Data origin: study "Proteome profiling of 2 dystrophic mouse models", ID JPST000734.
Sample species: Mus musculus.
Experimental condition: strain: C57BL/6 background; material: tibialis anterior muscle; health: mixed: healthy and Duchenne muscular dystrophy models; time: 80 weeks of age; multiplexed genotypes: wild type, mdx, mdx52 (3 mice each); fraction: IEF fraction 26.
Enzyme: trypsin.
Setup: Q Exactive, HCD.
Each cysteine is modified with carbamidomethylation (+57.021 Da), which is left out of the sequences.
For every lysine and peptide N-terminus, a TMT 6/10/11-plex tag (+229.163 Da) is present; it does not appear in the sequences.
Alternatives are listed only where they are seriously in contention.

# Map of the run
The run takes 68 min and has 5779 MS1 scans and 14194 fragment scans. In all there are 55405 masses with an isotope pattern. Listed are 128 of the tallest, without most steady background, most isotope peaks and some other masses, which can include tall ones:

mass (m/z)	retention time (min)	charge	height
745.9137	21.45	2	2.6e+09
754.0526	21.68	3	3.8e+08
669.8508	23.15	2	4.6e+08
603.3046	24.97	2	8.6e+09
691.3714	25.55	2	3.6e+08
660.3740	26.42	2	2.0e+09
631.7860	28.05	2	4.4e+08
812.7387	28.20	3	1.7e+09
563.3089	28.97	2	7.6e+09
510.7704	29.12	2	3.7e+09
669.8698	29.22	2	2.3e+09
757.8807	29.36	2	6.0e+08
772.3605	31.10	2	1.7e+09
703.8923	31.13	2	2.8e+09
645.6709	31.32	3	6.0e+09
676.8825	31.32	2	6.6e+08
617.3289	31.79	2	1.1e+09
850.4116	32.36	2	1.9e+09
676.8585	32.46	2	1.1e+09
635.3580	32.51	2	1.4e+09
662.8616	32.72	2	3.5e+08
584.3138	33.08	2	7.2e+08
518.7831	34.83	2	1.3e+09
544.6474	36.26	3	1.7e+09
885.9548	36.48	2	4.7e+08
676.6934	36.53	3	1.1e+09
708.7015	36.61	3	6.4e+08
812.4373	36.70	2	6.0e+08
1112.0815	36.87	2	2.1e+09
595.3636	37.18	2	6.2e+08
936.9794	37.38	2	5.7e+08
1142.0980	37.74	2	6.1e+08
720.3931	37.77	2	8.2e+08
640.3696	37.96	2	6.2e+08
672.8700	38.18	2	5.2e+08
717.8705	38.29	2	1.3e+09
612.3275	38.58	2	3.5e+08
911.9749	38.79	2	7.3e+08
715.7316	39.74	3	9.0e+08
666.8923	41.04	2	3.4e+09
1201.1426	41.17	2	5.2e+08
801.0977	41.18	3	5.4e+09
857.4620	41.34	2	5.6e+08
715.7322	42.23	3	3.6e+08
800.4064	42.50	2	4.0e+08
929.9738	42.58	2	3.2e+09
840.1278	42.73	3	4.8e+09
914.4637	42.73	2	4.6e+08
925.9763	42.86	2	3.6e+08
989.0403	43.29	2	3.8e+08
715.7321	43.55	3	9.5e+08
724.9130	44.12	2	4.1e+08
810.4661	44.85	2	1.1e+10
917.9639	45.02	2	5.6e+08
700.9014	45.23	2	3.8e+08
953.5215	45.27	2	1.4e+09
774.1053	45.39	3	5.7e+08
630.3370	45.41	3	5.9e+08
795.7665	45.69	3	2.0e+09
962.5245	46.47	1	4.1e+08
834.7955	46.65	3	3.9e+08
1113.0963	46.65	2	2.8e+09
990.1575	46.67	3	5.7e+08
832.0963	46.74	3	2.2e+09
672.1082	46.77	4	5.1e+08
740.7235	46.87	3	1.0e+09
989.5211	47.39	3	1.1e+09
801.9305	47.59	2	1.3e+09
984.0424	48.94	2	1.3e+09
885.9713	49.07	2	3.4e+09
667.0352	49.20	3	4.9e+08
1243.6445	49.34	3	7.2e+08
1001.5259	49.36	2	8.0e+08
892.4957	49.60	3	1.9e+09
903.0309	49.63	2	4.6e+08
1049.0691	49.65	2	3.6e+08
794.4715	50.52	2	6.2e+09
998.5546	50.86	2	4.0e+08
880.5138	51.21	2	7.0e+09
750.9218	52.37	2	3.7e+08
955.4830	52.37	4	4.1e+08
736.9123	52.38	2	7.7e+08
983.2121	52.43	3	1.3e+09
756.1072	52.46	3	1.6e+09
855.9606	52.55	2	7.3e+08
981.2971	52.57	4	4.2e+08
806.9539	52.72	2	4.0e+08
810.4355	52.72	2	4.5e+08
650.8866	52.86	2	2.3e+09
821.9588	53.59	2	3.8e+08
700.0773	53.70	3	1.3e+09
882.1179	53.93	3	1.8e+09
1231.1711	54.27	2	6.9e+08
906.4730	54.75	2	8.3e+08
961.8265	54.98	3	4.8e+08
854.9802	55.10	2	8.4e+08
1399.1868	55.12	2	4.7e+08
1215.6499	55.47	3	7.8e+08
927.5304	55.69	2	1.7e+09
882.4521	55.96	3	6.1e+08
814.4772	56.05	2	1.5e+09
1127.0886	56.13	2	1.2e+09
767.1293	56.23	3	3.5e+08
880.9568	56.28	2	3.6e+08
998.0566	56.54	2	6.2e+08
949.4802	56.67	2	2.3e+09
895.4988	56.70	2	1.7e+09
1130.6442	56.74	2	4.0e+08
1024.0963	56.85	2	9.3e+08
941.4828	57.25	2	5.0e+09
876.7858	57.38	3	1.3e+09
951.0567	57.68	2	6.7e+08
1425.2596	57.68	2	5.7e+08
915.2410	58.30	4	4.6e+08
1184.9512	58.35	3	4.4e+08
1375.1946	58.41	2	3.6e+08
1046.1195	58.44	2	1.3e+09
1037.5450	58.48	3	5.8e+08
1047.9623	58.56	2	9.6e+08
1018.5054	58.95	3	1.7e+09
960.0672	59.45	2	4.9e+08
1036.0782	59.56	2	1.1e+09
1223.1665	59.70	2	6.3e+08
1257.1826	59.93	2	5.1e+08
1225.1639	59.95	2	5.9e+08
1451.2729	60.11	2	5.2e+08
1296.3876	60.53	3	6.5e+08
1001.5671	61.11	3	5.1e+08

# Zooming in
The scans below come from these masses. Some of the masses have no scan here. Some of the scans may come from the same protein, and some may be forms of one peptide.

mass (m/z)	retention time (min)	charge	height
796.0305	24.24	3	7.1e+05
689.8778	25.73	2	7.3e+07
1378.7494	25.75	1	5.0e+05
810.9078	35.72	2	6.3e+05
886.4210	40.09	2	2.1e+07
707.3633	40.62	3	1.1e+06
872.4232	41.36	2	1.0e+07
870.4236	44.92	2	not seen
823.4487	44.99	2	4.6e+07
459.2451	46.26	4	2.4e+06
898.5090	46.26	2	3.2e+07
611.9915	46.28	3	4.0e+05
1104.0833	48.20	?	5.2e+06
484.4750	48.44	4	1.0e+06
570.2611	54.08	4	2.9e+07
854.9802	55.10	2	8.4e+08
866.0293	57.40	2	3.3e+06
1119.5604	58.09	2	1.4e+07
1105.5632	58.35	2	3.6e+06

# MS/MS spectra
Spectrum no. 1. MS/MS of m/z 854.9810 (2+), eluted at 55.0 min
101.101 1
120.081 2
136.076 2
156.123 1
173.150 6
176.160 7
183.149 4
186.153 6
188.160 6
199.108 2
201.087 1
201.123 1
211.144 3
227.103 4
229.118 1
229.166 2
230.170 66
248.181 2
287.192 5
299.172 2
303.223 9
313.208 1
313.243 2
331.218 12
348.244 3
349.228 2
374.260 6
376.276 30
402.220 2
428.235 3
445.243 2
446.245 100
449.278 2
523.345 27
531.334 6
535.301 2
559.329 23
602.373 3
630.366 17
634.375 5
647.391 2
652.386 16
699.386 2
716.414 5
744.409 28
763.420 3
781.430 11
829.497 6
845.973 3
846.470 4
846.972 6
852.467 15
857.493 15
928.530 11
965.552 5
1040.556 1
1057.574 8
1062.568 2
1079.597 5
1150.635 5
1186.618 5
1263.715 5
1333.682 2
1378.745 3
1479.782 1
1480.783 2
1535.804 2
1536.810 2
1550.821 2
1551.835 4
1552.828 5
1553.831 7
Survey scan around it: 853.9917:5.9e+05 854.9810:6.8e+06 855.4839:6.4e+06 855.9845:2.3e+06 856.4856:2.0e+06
Explained peaks: 376.276 is y1 +K; 523.345 is y2 +F; 652.386 is y3 +E; 781.430 is y4 +E; 852.467 is y5 +A; 965.552 is y6 +L; 1079.597 is y7 +N; 1150.635 is y8 +A; 1263.715 is y9 +I; 1378.745 is y10 +D; 331.218 is b1 +T; 446.245 is b2 +D; 559.329 is b3 +I; 630.366 is b4 +A; 744.409 is b5 +N; 857.493 is b6 +L; 928.530 is b7 +A; 1057.574 is b8 +E; 1186.618 is b9 +E; 1333.682 is b10 +F; 634.375 is y3-H2O; 763.420 is y4-H2O; 1062.568 is y7-NH3; 428.235 is b2-H2O; 1040.556 is b8-NH3; 303.223 is a1; 531.334 is a3; 602.373 is a4; 716.414 is a5; 829.497 is a6; 845.973 is prec-H2O^2; 846.470 is prec-NH3^2; 201.087 is internal AE; 201.123 is internal DI-CO; 229.118 is internal DI; 299.172 is internal IAN; 120.081 is F immonium; 230.170 is intact tag; 846.972 is prec-NH3^2+i
Sequence: TDIANLAEEFK (0.99)

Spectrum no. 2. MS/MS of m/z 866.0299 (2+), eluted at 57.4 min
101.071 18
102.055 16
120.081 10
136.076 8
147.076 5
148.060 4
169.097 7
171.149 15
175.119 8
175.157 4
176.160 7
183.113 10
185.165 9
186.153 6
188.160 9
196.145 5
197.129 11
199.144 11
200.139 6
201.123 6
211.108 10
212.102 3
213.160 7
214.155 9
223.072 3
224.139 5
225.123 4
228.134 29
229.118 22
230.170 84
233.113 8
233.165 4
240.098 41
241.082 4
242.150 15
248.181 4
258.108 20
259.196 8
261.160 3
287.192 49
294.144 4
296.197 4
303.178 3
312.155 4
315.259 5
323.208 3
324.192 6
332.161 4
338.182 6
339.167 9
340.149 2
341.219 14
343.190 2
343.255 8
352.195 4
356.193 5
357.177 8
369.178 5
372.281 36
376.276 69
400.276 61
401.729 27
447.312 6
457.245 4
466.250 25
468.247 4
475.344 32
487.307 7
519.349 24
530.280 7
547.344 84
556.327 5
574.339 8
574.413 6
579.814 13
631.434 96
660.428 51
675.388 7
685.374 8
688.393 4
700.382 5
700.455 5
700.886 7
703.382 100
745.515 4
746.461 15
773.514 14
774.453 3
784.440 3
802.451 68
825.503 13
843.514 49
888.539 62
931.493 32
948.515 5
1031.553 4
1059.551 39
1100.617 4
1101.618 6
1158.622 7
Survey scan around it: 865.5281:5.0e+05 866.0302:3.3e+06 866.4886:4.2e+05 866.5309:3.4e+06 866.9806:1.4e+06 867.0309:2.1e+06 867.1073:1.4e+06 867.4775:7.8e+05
Explained peaks: 376.276 is y1 +K; 475.344 is y2 +V; 574.413 is y3 +V; 631.434 is y4 +G; 746.461 is y5 +N(+0.98); 843.514 is y6 +P; 287.192 is b1 +G; 400.276 is b2 +L; 547.344 is b3 +F; 660.428 is b4 +I; 773.514 is b5 +I; 888.539 is b6 +D; 1100.617 is b8 +PN(+0.98); 259.196 is a1; 372.281 is a2; 519.349 is a3; 745.515 is a5; 171.149 is internal VV-CO; 199.144 is internal VV; 201.123 is internal ID-CO; 229.118 is internal ID; 233.165 is internal LF-CO; 261.160 is internal LF; 369.178 is internal PN(+0.98)GV; 468.247 is internal PN(+0.98)GVV; 120.081 is F immonium; 230.170 is intact tag
Sequence: GLFIIDPN(+0.98)GVVK (0.99)

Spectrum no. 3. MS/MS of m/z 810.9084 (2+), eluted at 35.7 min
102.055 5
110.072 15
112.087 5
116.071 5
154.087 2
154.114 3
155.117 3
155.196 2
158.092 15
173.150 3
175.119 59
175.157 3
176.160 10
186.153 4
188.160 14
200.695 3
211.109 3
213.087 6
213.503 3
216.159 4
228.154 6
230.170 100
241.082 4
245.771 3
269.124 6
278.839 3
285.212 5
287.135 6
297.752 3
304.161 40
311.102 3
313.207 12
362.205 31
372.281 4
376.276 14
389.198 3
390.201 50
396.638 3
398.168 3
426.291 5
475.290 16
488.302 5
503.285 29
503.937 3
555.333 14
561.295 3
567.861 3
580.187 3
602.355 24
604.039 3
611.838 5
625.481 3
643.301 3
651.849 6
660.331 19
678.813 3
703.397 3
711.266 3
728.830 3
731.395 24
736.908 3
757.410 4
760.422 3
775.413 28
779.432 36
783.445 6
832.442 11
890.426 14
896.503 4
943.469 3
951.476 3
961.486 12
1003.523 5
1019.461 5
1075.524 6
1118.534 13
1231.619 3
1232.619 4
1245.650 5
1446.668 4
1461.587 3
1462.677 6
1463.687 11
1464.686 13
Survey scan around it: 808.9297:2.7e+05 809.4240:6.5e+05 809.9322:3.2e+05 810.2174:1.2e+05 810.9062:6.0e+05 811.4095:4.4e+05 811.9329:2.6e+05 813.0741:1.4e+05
Explained peaks: 175.119 is y1 +R; 304.161 is y2 +E; 660.331 is y5 +NLE; 890.426 is y7 +TE; 1019.461 is y8 +E; 1118.534 is y9 +V; 1231.619 is y10 +I; 390.201 is b1 +C; 503.285 is b2 +I; 602.355 is b3 +V; 731.395 is b4 +E; 832.442 is b5 +T; 961.486 is b6 +E; 1075.524 is b7 +N; 158.092 is y1-NH3; 287.135 is y2-NH3; 643.301 is y5-NH3; 943.469 is b6-H2O; 362.205 is a1; 475.290 is a2; 703.397 is a4; 102.055 is E immonium; 112.087 is R-NH3 immonium; 230.170 is intact tag; 1232.619 is y10+i
Sequence: CIVETENLEER (0.99)

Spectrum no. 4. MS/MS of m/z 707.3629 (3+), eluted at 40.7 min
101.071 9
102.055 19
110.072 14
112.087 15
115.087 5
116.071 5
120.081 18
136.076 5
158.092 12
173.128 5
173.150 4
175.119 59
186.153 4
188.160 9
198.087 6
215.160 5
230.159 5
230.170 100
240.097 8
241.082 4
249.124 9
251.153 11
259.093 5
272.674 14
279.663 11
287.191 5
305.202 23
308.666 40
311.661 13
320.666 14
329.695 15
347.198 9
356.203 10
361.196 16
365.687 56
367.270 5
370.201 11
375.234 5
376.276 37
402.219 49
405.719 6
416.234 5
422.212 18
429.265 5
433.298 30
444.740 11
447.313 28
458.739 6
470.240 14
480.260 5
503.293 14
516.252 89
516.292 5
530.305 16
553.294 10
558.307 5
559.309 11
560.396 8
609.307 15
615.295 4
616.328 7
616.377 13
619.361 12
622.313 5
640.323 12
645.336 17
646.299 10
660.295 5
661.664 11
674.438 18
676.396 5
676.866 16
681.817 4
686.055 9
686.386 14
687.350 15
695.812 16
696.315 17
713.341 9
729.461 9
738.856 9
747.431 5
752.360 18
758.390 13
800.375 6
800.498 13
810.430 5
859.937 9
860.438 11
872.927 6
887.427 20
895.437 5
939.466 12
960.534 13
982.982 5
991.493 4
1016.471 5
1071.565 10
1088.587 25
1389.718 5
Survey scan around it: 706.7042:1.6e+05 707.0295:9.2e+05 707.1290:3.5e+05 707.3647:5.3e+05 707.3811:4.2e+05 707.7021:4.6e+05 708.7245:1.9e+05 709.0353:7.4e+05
Explained peaks: 175.119 is y1 +R; 375.234 is y3 +SI; 503.293 is y4 +Q; 616.377 is y5 +I; 729.461 is y6 +L; 800.498 is y7 +A; 960.534 is y8 +C; 1088.587 is y9 +Q; 1389.718 is y12 +SVD; 287.191 is b1 +G; 402.219 is b2 +N(+0.98); 279.663 is b3^2 +R; 365.687 is b5^2 +GD; 458.739 is b7^2 +SV; 516.252 is b8^2 +D; 660.295 is b10^2 +QC; 695.812 is b11^2 +A; 752.360 is b12^2 +L; 872.927 is b14^2 +IQ; 158.092 is y1-NH3; 1071.565 is y9-NH3; 713.341 is b5-NH3; 800.375 is b6-NH3; 101.071 is Q immonium; 112.087 is R-NH3 immonium; 230.170 is intact tag; 696.315 is b11^2+i
Sequence: GN(+0.98)RGDSVDQCALIQSIR as its M+1 isotope (0.90)

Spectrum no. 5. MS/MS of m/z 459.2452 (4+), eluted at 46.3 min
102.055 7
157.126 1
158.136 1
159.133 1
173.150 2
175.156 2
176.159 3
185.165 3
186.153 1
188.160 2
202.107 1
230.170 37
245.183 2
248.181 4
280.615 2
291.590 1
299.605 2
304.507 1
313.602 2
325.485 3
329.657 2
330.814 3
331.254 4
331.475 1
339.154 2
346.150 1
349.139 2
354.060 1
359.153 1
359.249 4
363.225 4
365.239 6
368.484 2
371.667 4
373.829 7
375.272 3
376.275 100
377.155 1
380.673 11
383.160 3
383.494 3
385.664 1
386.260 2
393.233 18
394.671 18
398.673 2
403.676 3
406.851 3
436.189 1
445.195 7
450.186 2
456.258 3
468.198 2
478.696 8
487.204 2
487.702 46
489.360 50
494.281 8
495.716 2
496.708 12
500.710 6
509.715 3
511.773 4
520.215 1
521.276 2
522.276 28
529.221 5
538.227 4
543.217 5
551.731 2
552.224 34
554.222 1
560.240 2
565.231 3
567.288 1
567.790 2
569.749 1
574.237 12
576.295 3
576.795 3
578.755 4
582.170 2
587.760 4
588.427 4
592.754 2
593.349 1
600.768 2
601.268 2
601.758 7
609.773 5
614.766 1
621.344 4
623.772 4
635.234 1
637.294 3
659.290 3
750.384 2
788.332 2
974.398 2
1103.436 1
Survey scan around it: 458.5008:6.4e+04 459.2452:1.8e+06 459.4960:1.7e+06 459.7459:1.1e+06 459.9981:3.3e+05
Explained peaks: 376.275 is y1 +K; 489.360 is y2 +I; 245.183 is y2^2; 588.427 is y3 +V; 393.233 is b1 +Y; 522.276 is b2 +E; 621.344 is b3 +V; 788.332 is b4 +E(+37.95); 359.249 is y1-NH3; 365.239 is a1; 494.281 is a2; 593.349 is a3; 102.055 is E immonium; 230.170 is intact tag
Sequence: YEVEETEVVIK plus a calcium ion in place of two protons (+37.947 Da), site not determined (0.90)

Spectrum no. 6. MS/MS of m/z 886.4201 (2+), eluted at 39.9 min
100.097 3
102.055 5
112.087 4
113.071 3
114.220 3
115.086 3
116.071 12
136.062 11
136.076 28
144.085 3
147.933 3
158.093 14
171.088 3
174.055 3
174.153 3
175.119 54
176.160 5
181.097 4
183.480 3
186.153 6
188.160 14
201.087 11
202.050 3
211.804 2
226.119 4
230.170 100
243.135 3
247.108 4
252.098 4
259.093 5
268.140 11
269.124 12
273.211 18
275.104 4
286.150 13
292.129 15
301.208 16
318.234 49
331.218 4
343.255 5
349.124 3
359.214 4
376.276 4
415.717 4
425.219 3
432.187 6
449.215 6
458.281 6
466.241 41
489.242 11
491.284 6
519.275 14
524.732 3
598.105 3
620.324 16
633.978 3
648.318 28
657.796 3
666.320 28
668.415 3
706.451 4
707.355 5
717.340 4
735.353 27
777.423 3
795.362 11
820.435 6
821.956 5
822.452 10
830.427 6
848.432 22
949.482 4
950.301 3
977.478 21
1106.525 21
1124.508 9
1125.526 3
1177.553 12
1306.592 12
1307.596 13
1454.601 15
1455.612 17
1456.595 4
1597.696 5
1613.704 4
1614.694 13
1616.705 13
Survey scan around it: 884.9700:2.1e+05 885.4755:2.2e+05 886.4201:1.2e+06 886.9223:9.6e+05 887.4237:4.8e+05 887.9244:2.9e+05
Explained peaks: 175.119 is y1 +R; 466.241 is y3 +YQ; 666.320 is y5 +AE; 795.362 is y6 +E; 1124.508 is y9 +SLE; 301.208 is b1 +A; 519.275 is b2 +W(+31.99); 648.318 is b3 +E; 735.353 is b4 +S; 848.432 is b5 +L; 977.478 is b6 +E; 1106.525 is b7 +E; 1177.553 is b8 +A; 1306.592 is b9 +E; 1597.696 is b11 +YQ; 158.093 is y1-NH3; 286.150 is y2-NH3; 449.215 is y3-NH3; 1454.601 is y11-NH3; 717.340 is b4-H2O; 830.427 is b5-H2O; 273.211 is a1; 491.284 is a2; 620.324 is a3; 707.355 is a4; 820.435 is a5; 949.482 is a6; 201.087 is internal EA; 243.135 is internal LE; 259.093 is internal EE; 292.129 is internal YQ; 102.055 is E immonium; 112.087 is R-NH3 immonium; 136.076 is Y immonium; 230.170 is intact tag; 1307.596 is b9+i; 1455.612 is y11-NH3+i
Sequence: AW(+31.99)ESLEEAEYQR (0.90)

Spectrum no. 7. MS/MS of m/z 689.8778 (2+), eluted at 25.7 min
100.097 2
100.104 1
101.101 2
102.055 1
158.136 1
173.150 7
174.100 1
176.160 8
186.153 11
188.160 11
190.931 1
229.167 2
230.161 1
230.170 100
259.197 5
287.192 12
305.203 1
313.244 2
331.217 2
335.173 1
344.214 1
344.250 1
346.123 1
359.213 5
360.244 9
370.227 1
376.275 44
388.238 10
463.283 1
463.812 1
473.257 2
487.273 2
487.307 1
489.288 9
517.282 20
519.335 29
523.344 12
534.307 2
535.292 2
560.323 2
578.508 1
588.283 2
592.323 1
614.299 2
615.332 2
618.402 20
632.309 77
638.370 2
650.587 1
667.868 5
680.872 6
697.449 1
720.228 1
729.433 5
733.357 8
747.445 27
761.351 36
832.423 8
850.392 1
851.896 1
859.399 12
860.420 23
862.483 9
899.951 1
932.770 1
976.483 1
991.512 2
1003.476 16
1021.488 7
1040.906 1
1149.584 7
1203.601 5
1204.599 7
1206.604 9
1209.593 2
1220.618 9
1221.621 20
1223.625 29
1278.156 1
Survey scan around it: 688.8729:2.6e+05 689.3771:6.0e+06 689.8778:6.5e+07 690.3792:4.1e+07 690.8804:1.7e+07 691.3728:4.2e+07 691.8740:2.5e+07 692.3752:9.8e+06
Explained peaks: 376.275 is y1 +K; 519.335 is y2 +E(+14.02); 618.402 is y3 +V; 747.445 is y4 +E; 991.512 is y6 +ED; 287.192 is b1 +G; 388.238 is b2 +T; 517.282 is b3 +E; 632.309 is b4 +D; 761.351 is b5 +E; 860.420 is b6 +V; 1003.476 is b7 +E(+14.02); 729.433 is y4-H2O; 370.227 is b2-H2O; 614.299 is b4-H2O; 259.197 is a1; 360.244 is a2; 489.288 is a3; 733.357 is a5; 832.423 is a6; 680.872 is prec-H2O^2; 346.123 is internal TED; 102.055 is E immonium; 230.170 is intact tag
Sequence: GTEDEVE(+14.02)K (0.90)

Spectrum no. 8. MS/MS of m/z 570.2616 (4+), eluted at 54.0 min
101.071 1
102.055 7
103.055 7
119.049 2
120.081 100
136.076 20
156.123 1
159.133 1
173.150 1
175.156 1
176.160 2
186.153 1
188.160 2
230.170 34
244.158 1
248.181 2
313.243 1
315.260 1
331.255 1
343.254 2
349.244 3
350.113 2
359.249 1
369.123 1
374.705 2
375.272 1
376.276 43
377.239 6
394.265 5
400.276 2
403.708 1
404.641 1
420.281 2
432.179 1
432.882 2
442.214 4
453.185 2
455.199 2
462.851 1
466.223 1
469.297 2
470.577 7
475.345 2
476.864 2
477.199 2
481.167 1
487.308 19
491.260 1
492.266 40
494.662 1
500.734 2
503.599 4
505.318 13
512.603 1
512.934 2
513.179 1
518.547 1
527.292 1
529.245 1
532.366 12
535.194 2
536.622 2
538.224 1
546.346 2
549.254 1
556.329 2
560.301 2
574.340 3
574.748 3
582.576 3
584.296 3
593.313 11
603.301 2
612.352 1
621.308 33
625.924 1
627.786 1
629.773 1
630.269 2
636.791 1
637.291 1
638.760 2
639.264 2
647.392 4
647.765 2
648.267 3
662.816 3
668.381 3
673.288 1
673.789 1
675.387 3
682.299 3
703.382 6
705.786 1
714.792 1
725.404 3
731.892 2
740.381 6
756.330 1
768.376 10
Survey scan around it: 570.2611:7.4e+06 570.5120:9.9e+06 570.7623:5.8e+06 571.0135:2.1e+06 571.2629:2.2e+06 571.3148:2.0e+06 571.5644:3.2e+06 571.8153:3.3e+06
Explained peaks: none made
Sequence: no reliable match

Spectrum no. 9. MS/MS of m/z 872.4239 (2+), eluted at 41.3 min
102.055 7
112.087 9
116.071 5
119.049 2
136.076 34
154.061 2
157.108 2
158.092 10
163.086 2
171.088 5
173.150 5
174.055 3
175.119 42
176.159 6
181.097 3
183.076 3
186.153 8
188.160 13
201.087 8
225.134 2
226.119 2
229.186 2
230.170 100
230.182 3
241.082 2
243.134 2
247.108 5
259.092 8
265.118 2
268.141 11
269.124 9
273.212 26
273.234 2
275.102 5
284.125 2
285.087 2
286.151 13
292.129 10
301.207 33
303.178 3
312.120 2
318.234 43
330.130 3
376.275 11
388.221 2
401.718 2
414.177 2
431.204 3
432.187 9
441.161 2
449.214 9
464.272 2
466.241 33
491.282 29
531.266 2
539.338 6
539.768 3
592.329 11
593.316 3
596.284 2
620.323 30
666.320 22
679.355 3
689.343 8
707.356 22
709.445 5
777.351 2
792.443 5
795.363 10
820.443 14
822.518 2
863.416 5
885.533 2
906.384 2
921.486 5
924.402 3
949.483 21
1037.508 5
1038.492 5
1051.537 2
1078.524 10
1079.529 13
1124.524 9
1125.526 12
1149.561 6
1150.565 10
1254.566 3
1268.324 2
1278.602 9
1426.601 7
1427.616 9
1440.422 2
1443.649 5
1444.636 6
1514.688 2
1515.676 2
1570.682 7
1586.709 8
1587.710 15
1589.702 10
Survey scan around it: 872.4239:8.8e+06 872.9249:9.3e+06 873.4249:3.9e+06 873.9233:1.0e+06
Relative to scan 6, the neutral mass is about 27.99 Da lighter. Shared peaks include that scan's b1, y1, y3, y5, y6 and y9. Shifted by that mass: that scan's b2 to 491.282, b3 to 620.323, b4 to 707.356, b5 to 820.443, b6 to 949.483.
Explained peaks: 175.119 is y1 +R; 303.178 is y2 +Q; 466.241 is y3 +Y; 666.320 is y5 +AE; 795.363 is y6 +E; 924.402 is y7 +E; 1124.524 is y9 +SL; 1443.649 is y11 +W(+3.99)E; 301.207 is b1 +A; 491.282 is b2 +W(+3.99); 620.323 is b3 +E; 707.356 is b4 +S; 820.443 is b5 +L; 949.483 is b6 +E; 1078.524 is b7 +E; 1149.561 is b8 +A; 1278.602 is b9 +E; 157.108 is y1-H2O; 158.092 is y1-NH3; 286.151 is y2-NH3; 449.214 is y3-NH3; 777.351 is y6-H2O; 1426.601 is y11-NH3; 689.343 is b4-H2O; 273.212 is a1; 592.329 is a3; 792.443 is a5; 921.486 is a6; 863.416 is prec-H2O^2; 183.076 is internal EA-H2O; 201.087 is internal EA; 241.082 is internal EE-H2O; 243.134 is internal LE; 259.092 is internal EE; 292.129 is internal YQ; 312.120 is internal EEA-H2O; 330.130 is internal EEA; 102.055 is E immonium; 112.087 is R-NH3 immonium; 136.076 is Y immonium; 230.170 is intact tag; 1079.529 is b7+i; 1125.526 is y9+i; 1427.616 is y11-NH3+i
Sequence: AW(+3.99)ESLEEAEYQR (0.90)

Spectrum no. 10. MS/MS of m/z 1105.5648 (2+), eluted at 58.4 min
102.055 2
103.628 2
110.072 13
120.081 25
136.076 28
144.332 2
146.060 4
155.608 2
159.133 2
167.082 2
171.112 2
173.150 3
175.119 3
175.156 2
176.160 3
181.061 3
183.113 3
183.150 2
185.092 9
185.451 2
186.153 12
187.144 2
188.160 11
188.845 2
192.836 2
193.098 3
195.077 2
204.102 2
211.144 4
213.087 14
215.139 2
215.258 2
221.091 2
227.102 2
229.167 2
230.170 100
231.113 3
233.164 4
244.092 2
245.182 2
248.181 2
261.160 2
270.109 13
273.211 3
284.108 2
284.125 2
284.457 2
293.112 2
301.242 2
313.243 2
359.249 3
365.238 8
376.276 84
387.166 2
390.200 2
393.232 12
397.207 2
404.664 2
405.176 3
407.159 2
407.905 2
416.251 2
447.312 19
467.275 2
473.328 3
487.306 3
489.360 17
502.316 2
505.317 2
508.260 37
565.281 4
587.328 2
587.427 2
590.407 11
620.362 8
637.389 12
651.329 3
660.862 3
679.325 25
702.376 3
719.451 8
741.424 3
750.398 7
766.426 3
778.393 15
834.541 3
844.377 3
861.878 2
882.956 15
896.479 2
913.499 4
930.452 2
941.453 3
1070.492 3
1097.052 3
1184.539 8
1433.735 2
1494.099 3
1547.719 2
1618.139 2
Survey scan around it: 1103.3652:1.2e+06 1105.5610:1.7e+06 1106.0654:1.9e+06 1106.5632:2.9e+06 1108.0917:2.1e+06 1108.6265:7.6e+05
Explained peaks: 376.276 is y1 +K; 447.312 is y2 +A; 637.389 is y3 +W(+3.99); 766.426 is y4 +E; 913.499 is y5 +F; 393.232 is b1 +Y; 508.260 is b2 +D; 565.281 is b3 +G; 679.325 is b4 +N; 778.393 is b5 +V; 941.453 is b6 +Y; 1070.492 is b7 +E; 1184.539 is b8 +N; 359.249 is y1-NH3; 620.362 is y3-NH3; 896.479 is y5-NH3; 365.238 is a1; 651.329 is a4; 750.398 is a5; 1097.052 is prec-NH3^2; 233.164 is internal LF-CO; 244.092 is internal EN; 261.160 is internal LF; 293.112 is internal YE; 390.200 is internal LFE; 102.055 is E immonium; 120.081 is F immonium; 136.076 is Y immonium; 230.170 is intact tag
Sequence: YDGNVYENLFEW(+3.99)AK (0.90)

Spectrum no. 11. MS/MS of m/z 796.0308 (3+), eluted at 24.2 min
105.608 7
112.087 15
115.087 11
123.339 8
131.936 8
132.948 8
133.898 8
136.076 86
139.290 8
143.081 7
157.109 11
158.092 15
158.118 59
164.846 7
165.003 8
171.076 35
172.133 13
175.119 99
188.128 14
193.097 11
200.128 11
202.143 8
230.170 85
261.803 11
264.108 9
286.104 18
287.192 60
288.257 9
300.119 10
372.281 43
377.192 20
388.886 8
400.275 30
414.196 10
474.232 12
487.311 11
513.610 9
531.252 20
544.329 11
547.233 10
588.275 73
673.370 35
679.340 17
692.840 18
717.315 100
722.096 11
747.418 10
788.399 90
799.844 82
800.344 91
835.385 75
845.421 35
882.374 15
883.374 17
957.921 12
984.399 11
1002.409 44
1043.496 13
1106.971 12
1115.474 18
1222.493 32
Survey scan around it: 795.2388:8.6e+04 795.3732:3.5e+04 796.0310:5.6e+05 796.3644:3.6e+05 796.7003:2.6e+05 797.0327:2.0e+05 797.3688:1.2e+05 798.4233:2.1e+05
Explained peaks: 175.119 is y1 +R; 474.232 is y4 +P(+15.99)GE; 531.252 is y5 +G; 588.275 is y6 +G; 717.315 is y7 +E; 1002.409 is y10 +P(+15.99)GD; 1222.493 is y12 +GY; 799.844 is y15^2 +GYR; 287.192 is b1 +G; 400.275 is b2 +I; 487.311 is b3 +S; 544.329 is b4 +G; 673.370 is b5 +E; 788.399 is b6 +D; 845.421 is b7 +G; 692.840 is b11^2; 835.385 is b14^2 +P(+15.99)GD; 157.109 is y1-H2O; 158.092 is y1-NH3; 984.399 is y10-H2O; 372.281 is a2; 143.081 is internal P(+15.99)G-CO; 171.076 is internal P(+15.99)G; 286.104 is internal P(+15.99)GD; 300.119 is internal P(+15.99)GE; 377.192 is internal GYR; 112.087 is R-NH3 immonium; 136.076 is Y immonium; 230.170 is intact tag; 800.344 is y15^2+i
Sequence: GISGEDGYRGYP(+15.99)GDEGGP(+15.99)GER (0.70)

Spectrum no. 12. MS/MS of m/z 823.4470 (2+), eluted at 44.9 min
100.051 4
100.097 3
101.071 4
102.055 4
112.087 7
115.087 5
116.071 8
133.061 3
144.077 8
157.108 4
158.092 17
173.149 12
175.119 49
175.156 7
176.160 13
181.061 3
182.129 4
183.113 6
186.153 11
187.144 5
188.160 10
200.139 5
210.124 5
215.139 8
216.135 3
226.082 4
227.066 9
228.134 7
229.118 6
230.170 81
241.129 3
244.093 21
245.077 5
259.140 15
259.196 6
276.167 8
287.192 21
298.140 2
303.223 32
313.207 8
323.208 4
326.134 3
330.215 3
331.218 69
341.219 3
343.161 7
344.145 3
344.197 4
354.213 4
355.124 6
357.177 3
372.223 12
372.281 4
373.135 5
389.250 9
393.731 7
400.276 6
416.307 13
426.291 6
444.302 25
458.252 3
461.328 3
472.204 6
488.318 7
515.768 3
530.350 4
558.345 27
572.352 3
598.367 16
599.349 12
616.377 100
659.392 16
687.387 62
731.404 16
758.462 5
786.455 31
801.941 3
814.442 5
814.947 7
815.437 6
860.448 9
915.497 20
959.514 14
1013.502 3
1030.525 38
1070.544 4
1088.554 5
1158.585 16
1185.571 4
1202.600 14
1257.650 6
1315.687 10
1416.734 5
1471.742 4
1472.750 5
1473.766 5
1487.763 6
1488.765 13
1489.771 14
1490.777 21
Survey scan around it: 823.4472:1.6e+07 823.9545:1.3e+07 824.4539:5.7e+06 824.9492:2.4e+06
Explained peaks: none made
Sequence: no reliable match

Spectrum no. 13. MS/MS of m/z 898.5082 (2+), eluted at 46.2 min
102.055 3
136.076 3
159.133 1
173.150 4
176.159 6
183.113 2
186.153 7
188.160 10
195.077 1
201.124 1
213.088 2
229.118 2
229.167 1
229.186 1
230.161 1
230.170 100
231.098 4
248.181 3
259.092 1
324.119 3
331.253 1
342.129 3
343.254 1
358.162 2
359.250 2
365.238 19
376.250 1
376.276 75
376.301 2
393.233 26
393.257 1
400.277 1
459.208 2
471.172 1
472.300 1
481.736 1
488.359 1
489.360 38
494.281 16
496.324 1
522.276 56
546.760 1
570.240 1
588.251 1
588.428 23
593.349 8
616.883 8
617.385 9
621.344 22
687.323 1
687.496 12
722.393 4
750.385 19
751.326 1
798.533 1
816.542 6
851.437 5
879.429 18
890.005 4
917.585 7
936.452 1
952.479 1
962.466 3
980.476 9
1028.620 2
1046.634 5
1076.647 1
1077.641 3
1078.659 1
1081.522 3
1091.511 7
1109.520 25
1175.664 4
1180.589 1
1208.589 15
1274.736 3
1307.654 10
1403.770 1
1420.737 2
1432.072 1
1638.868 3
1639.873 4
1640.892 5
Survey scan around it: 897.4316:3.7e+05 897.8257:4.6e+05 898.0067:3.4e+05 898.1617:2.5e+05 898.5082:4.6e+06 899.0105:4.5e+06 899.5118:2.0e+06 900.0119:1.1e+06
Compared with scan 5, the neutral mass is about 37.95 Da lighter. Recurring here: scan 5's b1, b2, b3, y1, y2 and y3. Shifted by that mass: that scan's b4 to 750.385.
Explained peaks: 376.276 is y1 +K; 489.360 is y2 +I; 588.428 is y3 +V; 687.496 is y4 +V; 816.542 is y5 +E; 917.585 is y6 +T; 1046.634 is y7 +E; 1175.664 is y8 +E; 1274.736 is y9 +V; 1403.770 is y10 +E; 393.233 is b1 +Y; 522.276 is b2 +E; 621.344 is b3 +V; 750.385 is b4 +E; 879.429 is b5 +E; 980.476 is b6 +T; 1109.520 is b7 +E; 1208.589 is b8 +V; 1307.654 is b9 +V; 1420.737 is b10 +I; 359.250 is y1-NH3; 798.533 is y5-H2O; 1028.620 is y7-H2O; 962.466 is b6-H2O; 1091.511 is b7-H2O; 365.238 is a1; 494.281 is a2; 593.349 is a3; 722.393 is a4; 851.437 is a5; 952.479 is a6; 1081.522 is a7; 1180.589 is a8; 201.124 is internal EV-CO; 213.088 is internal ET-H2O; 229.118 is internal EV; 231.098 is internal ET; 259.092 is internal EE; 358.162 is internal EVE; 459.208 is internal VEET; 102.055 is E immonium; 136.076 is Y immonium; 230.170 is intact tag
Sequence: YEVEETEVVIK (0.99)

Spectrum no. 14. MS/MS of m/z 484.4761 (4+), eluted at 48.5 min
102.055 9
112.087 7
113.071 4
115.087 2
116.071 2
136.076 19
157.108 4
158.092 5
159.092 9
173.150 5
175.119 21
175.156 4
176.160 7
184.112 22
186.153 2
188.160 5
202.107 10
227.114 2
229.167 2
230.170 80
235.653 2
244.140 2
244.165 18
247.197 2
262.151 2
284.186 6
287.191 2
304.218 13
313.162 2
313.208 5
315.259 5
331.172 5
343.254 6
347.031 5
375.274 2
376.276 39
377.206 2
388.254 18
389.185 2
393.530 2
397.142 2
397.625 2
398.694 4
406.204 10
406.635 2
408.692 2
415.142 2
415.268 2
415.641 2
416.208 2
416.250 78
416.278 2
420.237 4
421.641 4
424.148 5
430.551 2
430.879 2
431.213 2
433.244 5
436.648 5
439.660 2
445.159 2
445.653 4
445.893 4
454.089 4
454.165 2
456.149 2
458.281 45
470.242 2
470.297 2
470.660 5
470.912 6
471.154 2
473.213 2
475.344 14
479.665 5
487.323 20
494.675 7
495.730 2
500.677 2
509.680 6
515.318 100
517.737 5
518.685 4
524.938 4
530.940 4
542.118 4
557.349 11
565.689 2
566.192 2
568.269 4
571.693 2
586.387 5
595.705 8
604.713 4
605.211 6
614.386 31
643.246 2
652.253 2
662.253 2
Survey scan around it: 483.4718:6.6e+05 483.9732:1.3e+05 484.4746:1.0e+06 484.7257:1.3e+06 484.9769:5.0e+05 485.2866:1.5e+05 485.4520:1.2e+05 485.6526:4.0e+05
Explained peaks: 175.119 is y1 +R; 262.151 is y2 +S; 406.204 is y4 +GS; 454.165 is y8^2; 518.685 is y9^2 +E; 604.713 is y11^2 +GD; 416.250 is b1 +W; 515.318 is b2 +V; 614.386 is b3 +V; 157.108 is y1-H2O; 158.092 is y1-NH3; 244.140 is y2-H2O; 331.172 is y3-H2O; 445.159 is y8-H2O^2; 445.653 is y8-NH3^2; 509.680 is y9-H2O^2; 595.705 is y11-H2O^2; 652.253 is y12-H2O^2; 388.254 is a1; 487.323 is a2; 586.387 is a3; 102.055 is E immonium; 112.087 is R-NH3 immonium; 136.076 is Y immonium; 159.092 is W immonium; 230.170 is intact tag; 605.211 is y11^2+i
Sequence: WVVIGDENYGEGSSR plus a potassium ion in place of a proton (+37.956 Da), site not determined (0.90)

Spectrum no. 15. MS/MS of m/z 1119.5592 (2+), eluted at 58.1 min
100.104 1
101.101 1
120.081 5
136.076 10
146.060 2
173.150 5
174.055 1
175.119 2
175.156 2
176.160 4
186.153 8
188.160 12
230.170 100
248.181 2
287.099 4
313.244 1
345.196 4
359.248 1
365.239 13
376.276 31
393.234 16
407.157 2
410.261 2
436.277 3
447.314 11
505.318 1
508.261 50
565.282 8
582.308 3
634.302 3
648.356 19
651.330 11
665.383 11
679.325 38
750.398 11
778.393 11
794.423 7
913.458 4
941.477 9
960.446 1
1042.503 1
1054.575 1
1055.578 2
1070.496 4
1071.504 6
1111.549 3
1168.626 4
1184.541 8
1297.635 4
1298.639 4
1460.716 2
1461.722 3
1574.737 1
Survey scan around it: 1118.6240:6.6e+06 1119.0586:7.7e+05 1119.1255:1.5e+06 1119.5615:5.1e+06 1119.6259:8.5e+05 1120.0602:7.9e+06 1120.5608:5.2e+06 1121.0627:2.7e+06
Relative to scan 10, this peptide measures about 27.99 Da heavier. The peaks in common include scan 10's b2, b3, b4, b5, b7, b8, y1 and y2. Shifted by that mass: that scan's y3 to 665.383, y4 to 794.423.
Explained peaks: 376.276 is y1 +K; 447.314 is y2 +A; 665.383 is y3 +W(+31.99); 794.423 is y4 +E; 1054.575 is y6 +LF; 1168.626 is y7 +N; 1460.716 is y9 +YE; 393.234 is b1 +Y; 508.261 is b2 +D; 565.282 is b3 +G; 679.325 is b4 +N; 778.393 is b5 +V; 1070.496 is b7 +YE; 1184.541 is b8 +N; 1297.635 is b9 +L; 359.248 is y1-NH3; 648.356 is y3-NH3; 365.239 is a1; 651.330 is a4; 750.398 is a5; 1042.503 is a7; 287.099 is internal DGN; 407.157 is internal YEN; 120.081 is F immonium; 136.076 is Y immonium; 230.170 is intact tag; 1298.639 is b9+i; 1461.722 is y9+i
Sequence: YDGNVYENLFEW(+31.99)AK (0.90)

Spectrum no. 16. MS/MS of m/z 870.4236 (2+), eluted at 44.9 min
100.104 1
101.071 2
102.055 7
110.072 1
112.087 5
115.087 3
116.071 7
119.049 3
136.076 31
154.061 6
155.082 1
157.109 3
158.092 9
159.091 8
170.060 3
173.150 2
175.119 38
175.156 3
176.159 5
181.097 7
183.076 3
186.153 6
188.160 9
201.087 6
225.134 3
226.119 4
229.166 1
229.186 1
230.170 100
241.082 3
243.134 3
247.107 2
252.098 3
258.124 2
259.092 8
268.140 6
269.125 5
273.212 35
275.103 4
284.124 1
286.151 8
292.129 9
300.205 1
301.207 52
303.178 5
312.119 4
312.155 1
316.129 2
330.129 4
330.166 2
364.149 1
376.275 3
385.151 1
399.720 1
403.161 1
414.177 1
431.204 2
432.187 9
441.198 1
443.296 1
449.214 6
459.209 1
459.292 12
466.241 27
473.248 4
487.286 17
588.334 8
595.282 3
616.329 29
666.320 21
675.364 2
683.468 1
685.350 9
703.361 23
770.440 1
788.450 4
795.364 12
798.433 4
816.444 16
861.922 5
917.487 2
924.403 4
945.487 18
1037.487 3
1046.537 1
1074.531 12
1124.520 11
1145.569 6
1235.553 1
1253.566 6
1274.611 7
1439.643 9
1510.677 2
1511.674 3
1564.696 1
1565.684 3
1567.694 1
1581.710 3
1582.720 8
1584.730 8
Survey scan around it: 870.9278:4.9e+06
Compared with scan 9, this peptide measures about 4.00 Da lighter. Recurring here: that scan's b1, y1, y2, y3, y5, y6, y7 and y9. Moved by the same mass: that scan's b2 to 487.286, b3 to 616.329, b4 to 703.361, b5 to 816.444, b6 to 945.487.
Explained peaks: 175.119 is y1 +R; 303.178 is y2 +Q; 466.241 is y3 +Y; 595.282 is y4 +E; 666.320 is y5 +A; 795.364 is y6 +E; 924.403 is y7 +E; 1037.487 is y8 +L; 1124.520 is y9 +S; 1253.566 is y10 +E; 1439.643 is y11 +W; 301.207 is b1 +A; 487.286 is b2 +W; 616.329 is b3 +E; 703.361 is b4 +S; 816.444 is b5 +L; 945.487 is b6 +E; 1074.531 is b7 +E; 1145.569 is b8 +A; 1274.611 is b9 +E; 157.109 is y1-H2O; 158.092 is y1-NH3; 286.151 is y2-NH3; 449.214 is y3-NH3; 1235.553 is y10-H2O; 685.350 is b4-H2O; 798.433 is b5-H2O; 273.212 is a1; 459.292 is a2; 588.334 is a3; 675.364 is a4; 788.450 is a5; 917.487 is a6; 1046.537 is a7; 183.076 is internal EA-H2O; 201.087 is internal EA; 241.082 is internal EE-H2O; 243.134 is internal LE; 259.092 is internal EE; 292.129 is internal YQ; 312.119 is internal EEA-H2O; 312.155 is internal ESL-H2O; 316.129 is internal WE; 330.129 is internal EEA; 330.166 is internal ESL; 364.149 is internal AEY; 385.151 is internal WES-H2O; 403.161 is internal WES; 459.209 is internal ESLE; 101.071 is Q immonium; 102.055 is E immonium; 112.087 is R-NH3 immonium; 136.076 is Y immonium; 159.091 is W immonium; 230.170 is intact tag
Sequence: AWESLEEAEYQR (0.99)

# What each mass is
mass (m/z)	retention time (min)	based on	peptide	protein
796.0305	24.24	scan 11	GISGEDGYRGYP(+15.99)GDEGGP(+15.99)GER (uncertain)	Col6a3, if the peptide is right
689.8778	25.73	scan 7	GTEDEVE(+14.02)K	Tpm2
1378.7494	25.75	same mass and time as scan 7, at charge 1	GTEDEVE(+14.02)K	Tpm2
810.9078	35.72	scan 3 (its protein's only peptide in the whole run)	CIVETENLEER	Sos1 (rests on one peptide)
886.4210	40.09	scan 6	AW(+31.99)ESLEEAEYQR	Sptb
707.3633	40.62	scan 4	GN(+0.98)RGDSVDQCALIQSIR as its M+1 isotope	Col6a3
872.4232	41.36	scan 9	AW(+3.99)ESLEEAEYQR	Sptb
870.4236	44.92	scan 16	AWESLEEAEYQR	Sptb
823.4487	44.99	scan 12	not assigned	-
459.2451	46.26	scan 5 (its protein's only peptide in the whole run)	YEVEETEVVIK plus a calcium ion in place of two protons (+37.947 Da), site not determined	Cald1 (rests on one peptide)
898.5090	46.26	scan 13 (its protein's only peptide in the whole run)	YEVEETEVVIK	Cald1 (rests on one peptide)
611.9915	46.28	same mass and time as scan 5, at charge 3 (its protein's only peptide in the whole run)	YEVEETEVVIK with a calcium ion in place of two protons (+37.947 Da) (unlocalised)	Cald1 (rests on one peptide)
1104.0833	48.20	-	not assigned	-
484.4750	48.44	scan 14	WVVIGDENYGEGSSR plus a potassium ion in place of a proton (+37.956 Da), site not determined	Aco2
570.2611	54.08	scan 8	not assigned	-
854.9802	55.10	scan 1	TDIANLAEEFK	Aco2
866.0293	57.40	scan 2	GLFIIDPN(+0.98)GVVK	Prdx3
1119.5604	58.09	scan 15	YDGNVYENLFEW(+31.99)AK	Acox1
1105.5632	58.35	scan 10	YDGNVYENLFEW(+3.99)AK	Acox1

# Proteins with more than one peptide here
- Scans 1 and 14: 2 peptides of Aconitate hydratase, mitochondrial (Aco2, Q99KI0). These scans cover residues 313-323 and 657-671 of its 780 residues.